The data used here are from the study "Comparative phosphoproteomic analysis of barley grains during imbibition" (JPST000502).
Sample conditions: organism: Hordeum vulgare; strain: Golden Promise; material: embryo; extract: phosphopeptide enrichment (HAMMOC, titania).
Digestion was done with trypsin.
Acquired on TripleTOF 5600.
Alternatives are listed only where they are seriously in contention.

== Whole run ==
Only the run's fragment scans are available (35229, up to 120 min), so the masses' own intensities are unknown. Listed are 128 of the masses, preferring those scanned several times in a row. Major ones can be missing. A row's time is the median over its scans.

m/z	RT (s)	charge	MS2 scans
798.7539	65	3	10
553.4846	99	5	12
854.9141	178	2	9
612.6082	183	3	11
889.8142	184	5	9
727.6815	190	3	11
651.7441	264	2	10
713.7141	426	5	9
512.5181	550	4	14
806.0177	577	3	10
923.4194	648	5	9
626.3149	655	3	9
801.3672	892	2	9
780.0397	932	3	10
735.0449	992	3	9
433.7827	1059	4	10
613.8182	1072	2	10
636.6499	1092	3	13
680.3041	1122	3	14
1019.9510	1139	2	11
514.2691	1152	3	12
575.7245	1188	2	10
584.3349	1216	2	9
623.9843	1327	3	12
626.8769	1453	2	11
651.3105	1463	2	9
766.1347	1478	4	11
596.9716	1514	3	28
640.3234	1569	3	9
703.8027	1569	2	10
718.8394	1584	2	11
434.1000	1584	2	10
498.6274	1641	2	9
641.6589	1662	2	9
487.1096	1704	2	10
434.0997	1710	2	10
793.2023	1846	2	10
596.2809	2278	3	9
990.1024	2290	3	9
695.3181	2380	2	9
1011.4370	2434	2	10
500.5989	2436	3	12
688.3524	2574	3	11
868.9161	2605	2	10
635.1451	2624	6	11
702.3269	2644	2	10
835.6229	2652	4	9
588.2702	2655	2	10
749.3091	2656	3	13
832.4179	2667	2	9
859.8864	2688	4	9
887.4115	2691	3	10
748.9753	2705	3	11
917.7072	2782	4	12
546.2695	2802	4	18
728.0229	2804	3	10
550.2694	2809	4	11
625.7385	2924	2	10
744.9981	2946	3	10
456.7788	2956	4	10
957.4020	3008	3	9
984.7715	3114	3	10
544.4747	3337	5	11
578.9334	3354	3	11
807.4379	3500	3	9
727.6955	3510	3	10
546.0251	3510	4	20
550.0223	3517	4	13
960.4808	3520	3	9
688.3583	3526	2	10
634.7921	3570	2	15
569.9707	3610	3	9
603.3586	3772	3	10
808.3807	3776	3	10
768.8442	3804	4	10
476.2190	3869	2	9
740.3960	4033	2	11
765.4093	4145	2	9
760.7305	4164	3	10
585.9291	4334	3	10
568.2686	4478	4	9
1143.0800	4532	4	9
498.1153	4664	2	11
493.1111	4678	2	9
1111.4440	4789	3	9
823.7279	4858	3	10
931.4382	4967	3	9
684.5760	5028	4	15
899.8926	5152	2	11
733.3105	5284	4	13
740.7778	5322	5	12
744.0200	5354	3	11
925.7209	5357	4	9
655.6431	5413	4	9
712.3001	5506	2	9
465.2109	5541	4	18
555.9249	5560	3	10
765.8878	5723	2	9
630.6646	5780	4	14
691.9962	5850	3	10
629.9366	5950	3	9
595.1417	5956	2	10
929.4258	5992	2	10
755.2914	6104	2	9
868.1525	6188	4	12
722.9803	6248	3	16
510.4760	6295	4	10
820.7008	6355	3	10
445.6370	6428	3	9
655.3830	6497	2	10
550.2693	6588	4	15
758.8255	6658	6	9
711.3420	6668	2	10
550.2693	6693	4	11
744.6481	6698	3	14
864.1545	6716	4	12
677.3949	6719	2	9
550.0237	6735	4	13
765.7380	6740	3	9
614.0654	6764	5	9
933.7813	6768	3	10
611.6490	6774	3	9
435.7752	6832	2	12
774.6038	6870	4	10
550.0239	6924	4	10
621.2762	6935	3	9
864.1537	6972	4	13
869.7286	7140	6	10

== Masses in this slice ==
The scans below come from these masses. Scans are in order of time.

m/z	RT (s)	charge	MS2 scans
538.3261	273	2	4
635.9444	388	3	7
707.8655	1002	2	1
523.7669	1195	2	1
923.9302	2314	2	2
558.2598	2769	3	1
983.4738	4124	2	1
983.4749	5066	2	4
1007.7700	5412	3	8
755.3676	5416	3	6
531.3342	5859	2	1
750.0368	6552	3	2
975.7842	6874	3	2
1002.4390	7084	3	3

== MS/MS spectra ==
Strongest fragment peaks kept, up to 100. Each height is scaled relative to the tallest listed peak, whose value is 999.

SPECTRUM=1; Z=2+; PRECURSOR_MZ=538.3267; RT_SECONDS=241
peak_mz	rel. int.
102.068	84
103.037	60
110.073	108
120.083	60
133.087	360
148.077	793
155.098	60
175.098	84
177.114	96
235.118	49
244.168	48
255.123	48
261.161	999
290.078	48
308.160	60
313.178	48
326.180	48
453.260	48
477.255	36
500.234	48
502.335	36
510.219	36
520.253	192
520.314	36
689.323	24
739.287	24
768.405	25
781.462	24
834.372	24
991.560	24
Assignments: 120.083: immonium F
Best candidate: FSLQRRLR
Conf.: outside chance, 30%
Also possible: none found

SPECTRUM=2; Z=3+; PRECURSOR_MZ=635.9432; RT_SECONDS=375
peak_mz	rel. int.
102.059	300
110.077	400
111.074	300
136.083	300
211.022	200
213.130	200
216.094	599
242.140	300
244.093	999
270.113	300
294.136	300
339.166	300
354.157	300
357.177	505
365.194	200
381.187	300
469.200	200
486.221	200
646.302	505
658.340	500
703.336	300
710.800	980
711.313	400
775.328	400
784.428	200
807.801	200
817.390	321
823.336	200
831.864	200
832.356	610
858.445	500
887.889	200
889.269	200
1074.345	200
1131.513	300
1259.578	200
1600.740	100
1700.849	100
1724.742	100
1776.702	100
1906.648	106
Assignments: 658.340: y5, 858.445: y7 +SI, 710.800: y10(2+) +PGC(gsh), 775.328: y11(2+) +E, 831.864: y12(2+) +L, 244.093: b2 +DQ, 357.177: b3 +L, 486.221: b4 +E, 823.336: b12(2+), 381.187: y3-NH3, 339.166: b3-H2O, 469.200: b4-NH3, 216.094: a2
Best candidate: DQLEPGC(gsh)SILM(ox)HNK
Conf.: uncertain, 40%
Also possible: none found

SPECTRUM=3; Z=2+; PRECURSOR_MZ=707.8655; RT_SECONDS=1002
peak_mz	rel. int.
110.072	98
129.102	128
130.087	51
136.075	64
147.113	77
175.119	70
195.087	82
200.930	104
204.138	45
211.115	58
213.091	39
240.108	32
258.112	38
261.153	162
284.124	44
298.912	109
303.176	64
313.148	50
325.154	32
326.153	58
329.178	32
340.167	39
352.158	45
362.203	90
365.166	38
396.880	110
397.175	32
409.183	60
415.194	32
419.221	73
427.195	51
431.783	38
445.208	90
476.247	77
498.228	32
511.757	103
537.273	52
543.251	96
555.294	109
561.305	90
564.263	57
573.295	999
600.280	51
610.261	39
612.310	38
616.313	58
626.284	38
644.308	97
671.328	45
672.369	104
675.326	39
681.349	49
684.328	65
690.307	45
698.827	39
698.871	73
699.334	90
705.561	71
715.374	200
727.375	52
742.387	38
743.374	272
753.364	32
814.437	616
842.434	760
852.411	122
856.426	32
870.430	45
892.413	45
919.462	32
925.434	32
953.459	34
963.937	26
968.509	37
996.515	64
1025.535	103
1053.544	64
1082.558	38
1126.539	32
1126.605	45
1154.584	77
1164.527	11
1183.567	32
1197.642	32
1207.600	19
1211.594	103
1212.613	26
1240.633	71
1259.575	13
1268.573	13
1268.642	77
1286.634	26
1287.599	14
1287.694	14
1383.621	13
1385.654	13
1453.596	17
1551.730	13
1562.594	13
Assignments: 147.113: y1 +K, 204.138: y2 +G, 261.153: y3 +G, 362.203: y4 +T, 419.221: y5 +G, 476.247: y6 +G, 573.295: y7 +P, 672.369: y8 +V, 543.251: b5, 644.308: b6 +T, 743.374: b7 +V, 842.434: b8 +V, 996.515: b10 +PG, 1053.544: b11 +G, 1154.584: b12 +T, 1211.594: b13 +G, 1268.642: b14 +G, 129.102: y1-H2O, 130.087: y1-NH3, 555.294: y7-H2O, 211.115: b2-NH3, 340.167: b3-NH3, 626.284: b6-H2O, 715.374: a7, 1025.535: a11, 1240.633: a14, 698.871: prec-H2O(2+), 427.195: PGGTGG internal
Best candidate: AREGETVVPGGTGGK
Conf.: secure, 99%
Also possible: none found

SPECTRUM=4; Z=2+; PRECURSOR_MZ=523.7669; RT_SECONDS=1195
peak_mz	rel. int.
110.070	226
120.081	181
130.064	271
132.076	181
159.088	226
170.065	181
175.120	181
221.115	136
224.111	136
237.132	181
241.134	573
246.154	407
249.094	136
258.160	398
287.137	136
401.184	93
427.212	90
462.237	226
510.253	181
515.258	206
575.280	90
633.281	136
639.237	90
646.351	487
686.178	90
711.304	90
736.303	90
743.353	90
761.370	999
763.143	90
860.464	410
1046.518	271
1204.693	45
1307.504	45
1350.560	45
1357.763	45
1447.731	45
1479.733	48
Assignments: 175.120: y1 +R, 246.154: y2 +A, 462.237: y4 +TD, 646.351: y6 +AL, 761.370: y7 +D, 860.464: y8 +V, 401.184: b3 +WVD, 258.160: a2, 515.258: prec-NH3(2+)
Best candidate: WVDALTDAR
Conf.: secure, 99%
Also possible: none found

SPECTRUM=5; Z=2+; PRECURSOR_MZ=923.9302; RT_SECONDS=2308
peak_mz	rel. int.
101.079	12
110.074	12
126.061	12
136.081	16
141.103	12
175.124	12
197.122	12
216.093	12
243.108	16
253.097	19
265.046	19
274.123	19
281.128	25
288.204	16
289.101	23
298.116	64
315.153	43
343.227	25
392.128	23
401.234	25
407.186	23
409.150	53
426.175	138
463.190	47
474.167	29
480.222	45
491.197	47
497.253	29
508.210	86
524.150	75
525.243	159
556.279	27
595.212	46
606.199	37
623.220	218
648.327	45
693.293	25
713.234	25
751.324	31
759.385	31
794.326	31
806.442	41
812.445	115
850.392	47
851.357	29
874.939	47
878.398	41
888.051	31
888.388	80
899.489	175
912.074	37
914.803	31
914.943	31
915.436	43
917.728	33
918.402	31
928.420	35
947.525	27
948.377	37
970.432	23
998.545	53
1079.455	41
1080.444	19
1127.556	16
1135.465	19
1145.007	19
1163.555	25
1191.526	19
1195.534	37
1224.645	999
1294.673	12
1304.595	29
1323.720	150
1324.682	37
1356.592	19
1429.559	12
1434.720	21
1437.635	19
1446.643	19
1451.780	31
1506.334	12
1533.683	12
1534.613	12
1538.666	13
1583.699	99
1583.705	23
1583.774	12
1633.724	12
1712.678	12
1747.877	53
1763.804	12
Assignments: 812.445: y8, 899.489: y9 +S, 998.545: y10 +V, 1224.645: y12 +PE, 1323.720: y13 +V, 1451.780: y14 +Q, 524.150: b4, 623.220: b5 +V, 948.377: b8 +PEV, 1434.720: y14-NH3, 298.116: b3-H3PO4, 426.175: b4-H3PO4, 525.243: b5-H3PO4, 606.199: b5-NH3, 751.324: b7-H3PO4, 850.392: b8-H3PO4, 1583.699: b15-H2O, 874.939: prec-H3PO4(2+), 914.943: prec-H2O(2+), 915.436: prec-NH3(2+), 243.108: NQ internal
Best candidate: S(ph)NNQVPEVSPDLGSPVK
Conf.: probable, 90%
Also possible: none found

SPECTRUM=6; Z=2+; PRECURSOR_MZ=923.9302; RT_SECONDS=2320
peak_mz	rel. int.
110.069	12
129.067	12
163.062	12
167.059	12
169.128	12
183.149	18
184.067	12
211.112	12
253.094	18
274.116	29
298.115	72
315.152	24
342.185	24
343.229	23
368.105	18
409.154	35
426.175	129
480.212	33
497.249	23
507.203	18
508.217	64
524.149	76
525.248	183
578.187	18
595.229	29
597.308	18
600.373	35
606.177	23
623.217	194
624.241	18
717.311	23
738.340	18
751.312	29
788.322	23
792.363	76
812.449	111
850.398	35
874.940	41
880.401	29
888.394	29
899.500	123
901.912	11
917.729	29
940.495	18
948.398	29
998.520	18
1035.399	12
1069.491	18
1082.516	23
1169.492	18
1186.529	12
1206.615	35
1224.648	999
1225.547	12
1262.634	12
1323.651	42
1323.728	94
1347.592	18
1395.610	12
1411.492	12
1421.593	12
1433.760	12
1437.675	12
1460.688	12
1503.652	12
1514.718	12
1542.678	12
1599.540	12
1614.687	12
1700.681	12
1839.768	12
The same precursor as scan 5 and at about the same time. The peaks in common include scan 5's b4, b5, b8, y8, y9, y12 and y13.
Assignments: 343.229: y3 +PVK, 600.373: y6 +LGS, 812.449: y8 +PD, 899.500: y9 +S, 1224.648: y12 +PEV, 1323.728: y13 +V, 524.149: b4, 623.217: b5 +V, 948.398: b8 +PEV, 1035.399: b9 +S, 1206.615: y12-H2O, 1433.760: y14-H2O, 298.115: b3-H3PO4, 426.175: b4-H3PO4, 525.248: b5-H3PO4, 850.398: b8-H3PO4, 874.940: prec-H3PO4(2+)
Best candidate: S(ph)NNQVPEVSPDLGSPVK
Conf.: probable, 90%
Also possible: none found

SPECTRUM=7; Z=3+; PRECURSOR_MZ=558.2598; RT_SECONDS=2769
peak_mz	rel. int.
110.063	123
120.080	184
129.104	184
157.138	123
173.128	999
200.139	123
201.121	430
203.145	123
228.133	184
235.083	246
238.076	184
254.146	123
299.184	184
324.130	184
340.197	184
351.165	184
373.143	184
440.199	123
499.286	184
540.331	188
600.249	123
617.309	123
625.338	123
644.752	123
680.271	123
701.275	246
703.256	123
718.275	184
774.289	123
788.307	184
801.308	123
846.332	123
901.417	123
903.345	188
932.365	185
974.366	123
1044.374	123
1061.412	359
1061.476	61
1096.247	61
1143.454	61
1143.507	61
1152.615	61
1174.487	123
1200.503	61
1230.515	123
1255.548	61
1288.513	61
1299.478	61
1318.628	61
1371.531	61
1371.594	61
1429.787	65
Assignments: 903.345: y5, 974.366: y6 +A, 1061.412: y7 +S, 1174.487: y8 +L, 1288.513: y9 +N, 201.121: b2 +SL, 499.286: b5 +IAN, 1044.374: y7-NH3, 173.128: a2
Best candidate: SLIANLSAANC(gsh)YK
Conf.: probable, 85%
Also possible: none found

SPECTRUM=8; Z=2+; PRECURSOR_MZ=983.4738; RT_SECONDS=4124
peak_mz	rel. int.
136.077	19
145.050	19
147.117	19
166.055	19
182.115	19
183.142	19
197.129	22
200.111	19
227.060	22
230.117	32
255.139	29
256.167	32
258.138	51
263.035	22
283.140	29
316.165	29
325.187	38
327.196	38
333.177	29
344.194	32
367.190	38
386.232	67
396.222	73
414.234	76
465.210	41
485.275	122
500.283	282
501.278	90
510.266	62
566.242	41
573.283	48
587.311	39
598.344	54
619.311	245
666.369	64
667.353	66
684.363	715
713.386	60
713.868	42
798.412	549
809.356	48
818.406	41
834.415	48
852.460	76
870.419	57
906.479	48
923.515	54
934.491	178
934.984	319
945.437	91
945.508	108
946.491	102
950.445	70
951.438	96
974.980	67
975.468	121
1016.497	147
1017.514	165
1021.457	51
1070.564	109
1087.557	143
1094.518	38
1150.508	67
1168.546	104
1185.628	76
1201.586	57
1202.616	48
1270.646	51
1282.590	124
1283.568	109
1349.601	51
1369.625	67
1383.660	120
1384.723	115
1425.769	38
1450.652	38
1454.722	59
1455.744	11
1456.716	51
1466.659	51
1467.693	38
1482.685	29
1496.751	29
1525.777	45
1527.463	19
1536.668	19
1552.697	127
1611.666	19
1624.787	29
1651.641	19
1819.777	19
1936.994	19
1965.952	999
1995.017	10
Assignments: 500.283: y4, 587.311: y5 +S, 684.363: y6 +P, 798.412: y7 +N, 1016.497: y9 +AF, 1087.557: y10 +A, 1201.586: y11 +N, 1552.697: y14 +ALS(ph), 230.117: b3 +ASA, 414.234: b5 +LA, 485.275: b6 +A, 950.445: b10, 1021.457: b11 +A, 1168.546: b12 +F, 1282.590: b13 +N, 1466.659: b15 +PS, 666.369: y6-H2O, 667.353: y6-NH3, 1454.722: y14-H3PO4, 1525.777: y15-H3PO4, 325.187: b4-H2O, 396.222: b5-H2O, 852.460: b10-H3PO4, 1070.564: b12-H3PO4, 1150.508: b12-H2O, 934.491: prec-H3PO4(2+), 974.980: prec-NH3(2+), 1965.952: prec, 256.167: ALA internal
Best candidate: ASALAALS(ph)NAAFNPSPQQK
Conf.: secure, 99%
Also possible: none found

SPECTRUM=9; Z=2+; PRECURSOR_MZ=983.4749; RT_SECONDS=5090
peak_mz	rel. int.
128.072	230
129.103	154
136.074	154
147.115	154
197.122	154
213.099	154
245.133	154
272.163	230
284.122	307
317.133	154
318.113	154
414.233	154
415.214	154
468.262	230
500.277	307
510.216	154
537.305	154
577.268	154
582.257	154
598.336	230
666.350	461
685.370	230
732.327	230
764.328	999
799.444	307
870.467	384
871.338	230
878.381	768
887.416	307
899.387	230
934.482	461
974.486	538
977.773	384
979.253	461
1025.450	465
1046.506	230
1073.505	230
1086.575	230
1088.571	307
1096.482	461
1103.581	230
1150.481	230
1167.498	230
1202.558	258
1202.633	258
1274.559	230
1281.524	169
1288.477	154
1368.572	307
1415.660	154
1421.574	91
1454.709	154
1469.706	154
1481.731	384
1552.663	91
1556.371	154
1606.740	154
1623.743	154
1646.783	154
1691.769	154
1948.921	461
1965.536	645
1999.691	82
Assignments: 147.115: y1 +K, 500.277: y4 +PQQ, 764.328: y6 +PS(ph), 878.381: y7 +N, 1025.450: y8 +F, 1096.482: y9 +A, 1167.498: y10 +A, 1368.572: y12 +SN, 1623.743: y15 +AAL, 414.233: b5, 799.444: b9, 870.467: b10 +A, 1088.571: b12 +AF, 1202.633: b13 +N, 1691.769: b17, 129.103: y1-H2O, 666.350: y6-H3PO4, 1150.481: y10-NH3, 732.327: y13-H2O(2+), 1606.740: y15-NH3, 934.482: prec-H3PO4(2+), 974.486: prec-H2O(2+)
Best candidate: ASALAALSNAAFNPS(ph)PQQK
Conf.: secure, 99%
Also possible: none found

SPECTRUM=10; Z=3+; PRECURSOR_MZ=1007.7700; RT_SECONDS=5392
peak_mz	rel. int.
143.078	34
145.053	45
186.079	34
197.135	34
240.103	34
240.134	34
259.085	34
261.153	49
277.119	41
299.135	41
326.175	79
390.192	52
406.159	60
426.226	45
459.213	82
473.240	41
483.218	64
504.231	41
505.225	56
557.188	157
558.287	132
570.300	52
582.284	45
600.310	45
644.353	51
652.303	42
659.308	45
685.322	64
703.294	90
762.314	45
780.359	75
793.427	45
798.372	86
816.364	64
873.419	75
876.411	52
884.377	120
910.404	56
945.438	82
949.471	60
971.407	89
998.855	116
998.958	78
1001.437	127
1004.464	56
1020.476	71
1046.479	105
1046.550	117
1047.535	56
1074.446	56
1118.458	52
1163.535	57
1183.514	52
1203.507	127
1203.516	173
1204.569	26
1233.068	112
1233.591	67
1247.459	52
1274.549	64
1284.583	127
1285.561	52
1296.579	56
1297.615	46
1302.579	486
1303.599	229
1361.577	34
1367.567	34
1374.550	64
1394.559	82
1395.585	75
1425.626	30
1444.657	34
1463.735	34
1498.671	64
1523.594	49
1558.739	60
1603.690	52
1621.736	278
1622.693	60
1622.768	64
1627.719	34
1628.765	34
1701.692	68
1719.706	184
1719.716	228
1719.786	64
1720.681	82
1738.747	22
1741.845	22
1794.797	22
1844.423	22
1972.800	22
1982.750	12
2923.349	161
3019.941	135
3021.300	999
Assignments: 261.153: y2 +NK, 390.192: y3 +E, 557.188: y4 +S(ph), 884.377: y7 +DLV, 971.407: y8 +S, 1118.458: y9 +M(ox), 1394.559: y11 +FE, 1523.594: y12 +E, 762.314: y12(2+), 1622.693: y13 +V, 1719.716: y14 +P, 798.372: b7, 945.438: b8 +F, 1203.516: b10 +EE, 1302.579: b11 +V, 1627.719: b14 +PVE, 1183.514: b20(2+), 1233.068: b21(2+) +V, 459.213: y4-H3PO4, 558.287: y5-H3PO4, 873.419: y8-H3PO4, 1020.476: y9-H3PO4, 1296.579: y11-H3PO4, 1425.626: y12-H3PO4, 1621.736: y14-H3PO4, 1701.692: y14-H2O, 1163.535: y20-H3PO4(2+), 1203.507: y20-H2O(2+), 483.218: b4-H2O, 652.303: b6-NH3, 780.359: b7-H2O, 1284.583: b11-H2O, 1285.561: b11-NH3, 3021.300: prec, 277.119: EF internal, 406.159: EFE internal, 473.240: PVEF internal, 505.225: FEEV internal, 703.294: PAEFEE internal
Best candidate: ENEKPAEFEEVPVEFEM(ox)SDLVS(ph)ENK
Conf.: secure, 99%
Also possible: none found

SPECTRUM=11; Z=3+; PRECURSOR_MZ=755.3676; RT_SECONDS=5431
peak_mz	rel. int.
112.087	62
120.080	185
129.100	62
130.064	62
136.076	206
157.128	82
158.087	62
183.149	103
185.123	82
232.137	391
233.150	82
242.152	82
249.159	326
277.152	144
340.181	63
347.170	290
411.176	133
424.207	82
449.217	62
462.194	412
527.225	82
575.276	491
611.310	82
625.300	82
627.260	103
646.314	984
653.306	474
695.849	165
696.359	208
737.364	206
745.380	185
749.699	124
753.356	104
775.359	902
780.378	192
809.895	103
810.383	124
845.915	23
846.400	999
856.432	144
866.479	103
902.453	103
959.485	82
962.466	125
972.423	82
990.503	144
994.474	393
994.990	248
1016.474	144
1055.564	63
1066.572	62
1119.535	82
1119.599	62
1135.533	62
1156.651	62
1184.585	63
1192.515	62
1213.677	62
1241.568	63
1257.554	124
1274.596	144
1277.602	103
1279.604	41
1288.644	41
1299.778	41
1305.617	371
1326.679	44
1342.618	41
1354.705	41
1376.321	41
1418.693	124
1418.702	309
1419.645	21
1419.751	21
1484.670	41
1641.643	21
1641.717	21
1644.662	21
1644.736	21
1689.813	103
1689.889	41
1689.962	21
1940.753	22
Assignments: 232.137: y2 +GR, 347.170: y3 +D, 462.194: y4 +D, 575.276: y5 +I, 646.314: y6 +A, 775.359: y7 +E, 846.400: y8 +A, 959.485: y9 +L, 1274.596: y12 +EEG, 856.432: y16(2+), 994.474: y18(2+) +M(ox)E, 277.152: b2 +LY, 780.378: b6, 990.503: b8 +PL, 1119.535: b9 +E, 1305.617: b11 +EG, 653.306: b11(2+), 1418.702: b12 +L, 745.380: b13(2+) +A, 809.895: b14(2+) +E, 1689.813: b15 +A, 1257.554: y12-NH3, 1354.705: b12-CH4SO, 249.159: a2, 749.699: prec-NH3(3+), 242.152: GLA internal, 112.087: immonium R-NH3, 136.076: immonium Y
Best candidate: LYM(ox)EARPLEEGLAEAIDDGR
Conf.: secure, 99%
Also possible: none found

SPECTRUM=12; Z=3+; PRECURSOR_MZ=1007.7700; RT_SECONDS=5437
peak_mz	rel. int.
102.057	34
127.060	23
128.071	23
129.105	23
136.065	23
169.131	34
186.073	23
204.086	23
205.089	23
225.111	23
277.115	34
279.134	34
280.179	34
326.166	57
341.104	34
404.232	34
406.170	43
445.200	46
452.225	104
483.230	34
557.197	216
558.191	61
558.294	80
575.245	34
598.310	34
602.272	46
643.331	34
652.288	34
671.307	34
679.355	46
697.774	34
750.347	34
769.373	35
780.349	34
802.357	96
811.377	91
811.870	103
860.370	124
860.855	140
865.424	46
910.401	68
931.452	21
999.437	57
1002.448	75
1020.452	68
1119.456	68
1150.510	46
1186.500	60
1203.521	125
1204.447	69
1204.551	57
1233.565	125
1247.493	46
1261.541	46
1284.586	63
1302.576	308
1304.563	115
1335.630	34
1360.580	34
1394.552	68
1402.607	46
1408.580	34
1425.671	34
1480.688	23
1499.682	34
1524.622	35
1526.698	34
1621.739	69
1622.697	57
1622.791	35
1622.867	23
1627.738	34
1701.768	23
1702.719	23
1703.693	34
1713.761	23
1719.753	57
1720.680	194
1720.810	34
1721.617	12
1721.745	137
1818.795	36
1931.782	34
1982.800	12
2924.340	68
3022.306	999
Same precursor as scan 10. Recurring here: scan 10's b10, b11, b14, y4, y11 and y13.
Assignments: 557.197: y4, 1247.493: y10, 1394.552: y11 +F, 697.774: y11(2+), 1622.697: y13 +VE, 860.370: y14(2+) +P, 1818.795: y15 +V, 1203.521: b10, 602.272: b10(2+), 1302.576: b11 +V, 1627.738: b14 +PVE, 558.294: y5-H3PO4, 1020.452: y9-H3PO4, 1621.739: y14-H3PO4, 1702.719: y14-NH3, 811.377: y14-H3PO4(2+), 1720.810: y15-H3PO4, 652.288: b6-NH3, 780.349: b7-H2O, 1186.500: b10-NH3, 1284.586: b11-H2O, 1480.688: b13-H2O, 102.057: immonium E
Best candidate: ENEKPAEFEEVPVEFEM(ox)SDLVS(ph)ENK
Conf.: probable, 90%
Also possible: none found

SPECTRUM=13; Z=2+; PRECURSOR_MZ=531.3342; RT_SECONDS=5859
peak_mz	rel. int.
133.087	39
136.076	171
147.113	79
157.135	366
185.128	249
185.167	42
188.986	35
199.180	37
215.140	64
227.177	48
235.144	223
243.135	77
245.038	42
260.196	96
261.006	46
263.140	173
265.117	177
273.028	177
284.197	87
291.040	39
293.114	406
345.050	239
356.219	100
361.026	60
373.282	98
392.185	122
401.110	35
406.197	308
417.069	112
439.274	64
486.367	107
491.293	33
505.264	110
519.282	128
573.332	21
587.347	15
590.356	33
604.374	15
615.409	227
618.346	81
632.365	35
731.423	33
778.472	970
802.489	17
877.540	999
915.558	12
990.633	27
Assignments: 147.113: y1 +K, 260.196: y2 +I, 373.282: y3 +L, 486.367: y4 +L, 615.409: y5 +E, 778.472: y6 +Y, 877.540: y7 +V, 439.274: y7(2+), 990.633: y8 +L, 185.128: b2 +AL, 284.197: b3 +V, 915.558: b8, 157.135: a2, 199.180: LL-CO internal, 215.140: EL-CO internal, 227.177: LL internal, 235.144: VY-CO internal, 243.135: EL internal, 263.140: VY internal, 265.117: YE-CO internal, 293.114: YE internal, 356.219: ELL internal, 392.185: VYE internal, 406.197: YEL internal, 505.264: LVYE internal, 519.282: YELL internal, 136.076: immonium Y
Best candidate: ALVYELLIK
Conf.: secure, 99%
Also possible: none found

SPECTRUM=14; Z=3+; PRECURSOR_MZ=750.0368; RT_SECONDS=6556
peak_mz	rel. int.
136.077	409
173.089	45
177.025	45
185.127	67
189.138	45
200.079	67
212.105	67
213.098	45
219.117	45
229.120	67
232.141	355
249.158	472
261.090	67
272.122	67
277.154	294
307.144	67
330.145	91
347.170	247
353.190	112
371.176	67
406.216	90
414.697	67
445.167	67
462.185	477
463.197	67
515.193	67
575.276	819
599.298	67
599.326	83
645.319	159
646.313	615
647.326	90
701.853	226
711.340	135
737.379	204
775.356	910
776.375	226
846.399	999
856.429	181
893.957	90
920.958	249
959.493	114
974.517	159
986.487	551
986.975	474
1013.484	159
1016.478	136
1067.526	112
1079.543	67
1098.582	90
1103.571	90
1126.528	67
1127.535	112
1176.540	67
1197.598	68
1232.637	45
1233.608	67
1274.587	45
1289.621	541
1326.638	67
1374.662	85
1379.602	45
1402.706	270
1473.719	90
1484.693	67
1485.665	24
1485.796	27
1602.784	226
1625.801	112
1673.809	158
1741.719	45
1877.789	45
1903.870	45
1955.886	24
Relative to scan 11, the neutral mass is about 15.99 Da lighter. Recurring here: that scan's y4, y5, y6, y7, y8, y9, y12 and y16(2+). Moved by the same mass, divided by the ion's charge: scan 11's b8 to 974.517, b11 to 1289.621, b11(2+) to 645.319, b12 to 1402.706, b13(2+) to 737.379.
Assignments: 232.141: y2 +GR, 347.170: y3 +D, 462.185: y4 +D, 575.276: y5 +I, 646.313: y6 +A, 775.356: y7 +E, 846.399: y8 +A, 959.493: y9 +L, 1274.587: y12 +EEG, 1484.693: y14 +PL, 856.429: y16(2+) +AR, 920.958: y17(2+) +E, 986.487: y18(2+) +M, 277.154: b2 +LY, 974.517: b8, 1103.571: b9 +E, 1289.621: b11 +EG, 645.319: b11(2+), 1402.706: b12 +L, 701.853: b12(2+), 1473.719: b13 +A, 737.379: b13(2+), 1602.784: b14 +E, 1673.809: b15 +A, 893.957: b16(2+) +I, 330.145: y3-NH3, 445.167: y4-NH3, 414.697: y8-H2O(2+), 1127.535: y11-H2O, 249.158: a2, 185.127: LA internal, 229.120: ID internal, 261.090: ME internal, 272.122: AEA internal, 136.077: immonium Y
Best candidate: LYMEARPLEEGLAEAIDDGR
Conf.: secure, 99%
Also possible: none found

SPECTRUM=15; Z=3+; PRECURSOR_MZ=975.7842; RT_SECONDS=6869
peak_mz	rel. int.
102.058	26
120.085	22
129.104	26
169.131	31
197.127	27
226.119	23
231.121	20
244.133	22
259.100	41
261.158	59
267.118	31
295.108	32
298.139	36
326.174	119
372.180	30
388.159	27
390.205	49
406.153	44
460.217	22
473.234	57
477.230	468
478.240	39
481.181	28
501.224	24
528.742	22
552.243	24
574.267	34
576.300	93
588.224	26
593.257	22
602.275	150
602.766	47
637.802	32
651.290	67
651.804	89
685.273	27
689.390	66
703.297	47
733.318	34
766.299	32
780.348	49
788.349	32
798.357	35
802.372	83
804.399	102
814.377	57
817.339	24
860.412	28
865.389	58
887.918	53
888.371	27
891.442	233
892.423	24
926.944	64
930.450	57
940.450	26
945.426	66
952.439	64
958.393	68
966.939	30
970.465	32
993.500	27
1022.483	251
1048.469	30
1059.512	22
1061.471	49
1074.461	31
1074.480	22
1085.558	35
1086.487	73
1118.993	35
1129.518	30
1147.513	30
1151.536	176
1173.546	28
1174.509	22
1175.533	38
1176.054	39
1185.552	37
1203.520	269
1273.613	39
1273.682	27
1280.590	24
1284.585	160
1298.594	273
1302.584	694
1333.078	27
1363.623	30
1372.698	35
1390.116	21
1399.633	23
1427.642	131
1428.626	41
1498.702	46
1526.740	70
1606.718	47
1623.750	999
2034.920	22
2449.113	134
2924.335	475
Compared with scan 10, the neutral mass is about 95.96 Da lighter. Shared peaks include scan 10's b7, b8, b10, b11 and y2. Shifted by that mass: scan 10's y9 to 1022.483, y11 to 1298.594, y12 to 1427.642, y14 to 1623.750.
Assignments: 261.158: y2 +NK, 390.205: y3 +E, 477.230: y4 +S, 576.300: y5 +V, 689.390: y6 +L, 804.399: y7 +D, 891.442: y8 +S, 1022.483: y9 +M, 1151.536: y10 +E, 1298.594: y11 +F, 1427.642: y12 +E, 1623.750: y14 +PV, 501.224: b4, 798.357: b7 +PAE, 945.426: b8 +F, 1074.480: b9 +E, 1203.520: b10 +E, 1302.584: b11 +V, 651.804: b11(2+), 1399.633: b12 +P, 1498.702: b13 +V, 814.377: b14(2+) +E, 887.918: b15(2+) +F, 952.439: b16(2+) +E, 2034.920: b17 +M, 1061.471: b18(2+) +S, 1118.993: b19(2+) +D, 1175.533: b20(2+) +L, 2449.113: b21 +V, 1333.078: b23(2+) +SE, 1390.116: b24(2+) +N, 129.104: y1-H2O, 244.133: y2-NH3, 1280.590: y11-H2O, 1606.718: y14-NH3, 780.348: b7-H2O, 528.742: b9-H2O(2+), 593.257: b10-H2O(2+), 1284.585: b11-H2O, 473.234: a4, 197.127: VP internal, 298.139: PAE internal, 326.174: EVP internal, 703.297: PAEFEE internal, 733.318: PVEFEM internal
Best candidate: ENEKPAEFEEVPVEFEMSDLVSENK
Conf.: secure, 99%
Also possible: none found

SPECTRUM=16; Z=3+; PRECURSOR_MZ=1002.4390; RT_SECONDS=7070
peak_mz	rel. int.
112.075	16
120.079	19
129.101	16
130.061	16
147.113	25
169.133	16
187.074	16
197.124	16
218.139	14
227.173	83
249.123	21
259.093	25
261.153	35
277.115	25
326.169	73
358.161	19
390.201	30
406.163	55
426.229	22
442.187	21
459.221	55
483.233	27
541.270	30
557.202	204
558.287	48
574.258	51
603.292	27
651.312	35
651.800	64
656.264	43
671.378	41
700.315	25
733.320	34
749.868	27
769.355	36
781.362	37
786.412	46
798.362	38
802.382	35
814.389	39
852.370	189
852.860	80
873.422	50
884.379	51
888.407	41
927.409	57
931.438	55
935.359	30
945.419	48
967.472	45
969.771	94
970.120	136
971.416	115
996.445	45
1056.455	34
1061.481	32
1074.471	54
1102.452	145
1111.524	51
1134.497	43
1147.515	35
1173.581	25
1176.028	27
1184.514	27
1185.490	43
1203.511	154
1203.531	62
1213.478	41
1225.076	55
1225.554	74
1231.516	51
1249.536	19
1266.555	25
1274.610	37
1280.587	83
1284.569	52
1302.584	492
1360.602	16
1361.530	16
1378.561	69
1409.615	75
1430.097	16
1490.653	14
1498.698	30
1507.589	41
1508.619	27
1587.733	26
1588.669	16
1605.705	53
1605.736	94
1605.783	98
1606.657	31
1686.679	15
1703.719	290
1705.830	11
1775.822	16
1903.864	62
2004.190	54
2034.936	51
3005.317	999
Against scan 10, the neutral mass is about 15.99 Da lighter. The peaks in common include scan 10's b8, b10, b11, y2, y3, y4, y7 and y8. Moved by the same mass, divided by the ion's charge: scan 10's b21(2+) to 1225.076, y9 to 1102.452, y11 to 1378.561, y12 to 1507.589, y14 to 1703.719.
Assignments: 147.113: y1 +K, 261.153: y2 +N, 390.201: y3 +E, 557.202: y4 +S(ph), 656.264: y5 +V, 769.355: y6 +L, 884.379: y7 +D, 971.416: y8 +S, 1102.452: y9 +M, 1378.561: y11 +FE, 1507.589: y12 +E, 1606.657: y13 +V, 1703.719: y14 +P, 852.370: y14(2+), 798.362: b7, 945.419: b8 +F, 1074.471: b9 +E, 1203.511: b10 +E, 1302.584: b11 +V, 651.800: b11(2+), 700.315: b12(2+) +P, 1498.698: b13 +V, 749.868: b13(2+), 814.389: b14(2+) +E, 1903.864: b16 +FE, 2034.936: b17 +M, 1061.481: b18(2+) +S, 1225.076: b21(2+) +DLV, 1430.097: b24(2+) +S(ph)EN, 129.101: y1-H2O, 459.221: y4-H3PO4, 558.287: y5-H3PO4, 671.378: y6-H3PO4, 786.412: y7-H3PO4, 873.422: y8-H3PO4, 1213.478: y10-H2O, 1280.587: y11-H3PO4, 1361.530: y11-NH3, 1409.615: y12-H3PO4, 1588.669: y13-H2O, 1605.736: y14-H3PO4, 1686.679: y14-NH3, 651.312: b6-H2O, 927.409: b8-H2O, 1056.455: b9-H2O, 1185.490: b10-H2O, 1284.569: b11-H2O, 969.771: prec-H3PO4(3+), 996.445: prec-H2O(3+), 3005.317: prec, 259.093: EE internal, 326.169: EVP internal, 358.161: EEV internal, 406.163: EFE internal, 733.320: PVEFEM internal, 120.079: immonium F
Best candidate: ENEKPAEFEEVPVEFEMSDLVS(ph)ENK
Conf.: secure, 99%
Also possible: none found

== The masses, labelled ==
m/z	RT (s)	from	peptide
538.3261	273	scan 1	FSLQRRLR (only a guess)
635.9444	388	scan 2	DQLEPGC(gsh)SILM(ox)HNK (only a guess)
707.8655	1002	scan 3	AREGETVVPGGTGGK
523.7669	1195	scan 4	WVDALTDAR
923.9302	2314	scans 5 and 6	S(ph)NNQVPEVSPDLGSPVK
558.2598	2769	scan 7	SLIANLSAANC(gsh)YK
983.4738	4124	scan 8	ASALAALS(ph)NAAFNPSPQQK
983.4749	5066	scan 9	ASALAALSNAAFNPS(ph)PQQK
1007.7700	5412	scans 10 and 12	ENEKPAEFEEVPVEFEM(ox)SDLVS(ph)ENK
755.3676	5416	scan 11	LYM(ox)EARPLEEGLAEAIDDGR
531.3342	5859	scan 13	ALVYELLIK
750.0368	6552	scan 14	LYMEARPLEEGLAEAIDDGR
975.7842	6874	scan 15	ENEKPAEFEEVPVEFEMSDLVSENK
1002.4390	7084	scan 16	ENEKPAEFEEVPVEFEMSDLVS(ph)ENK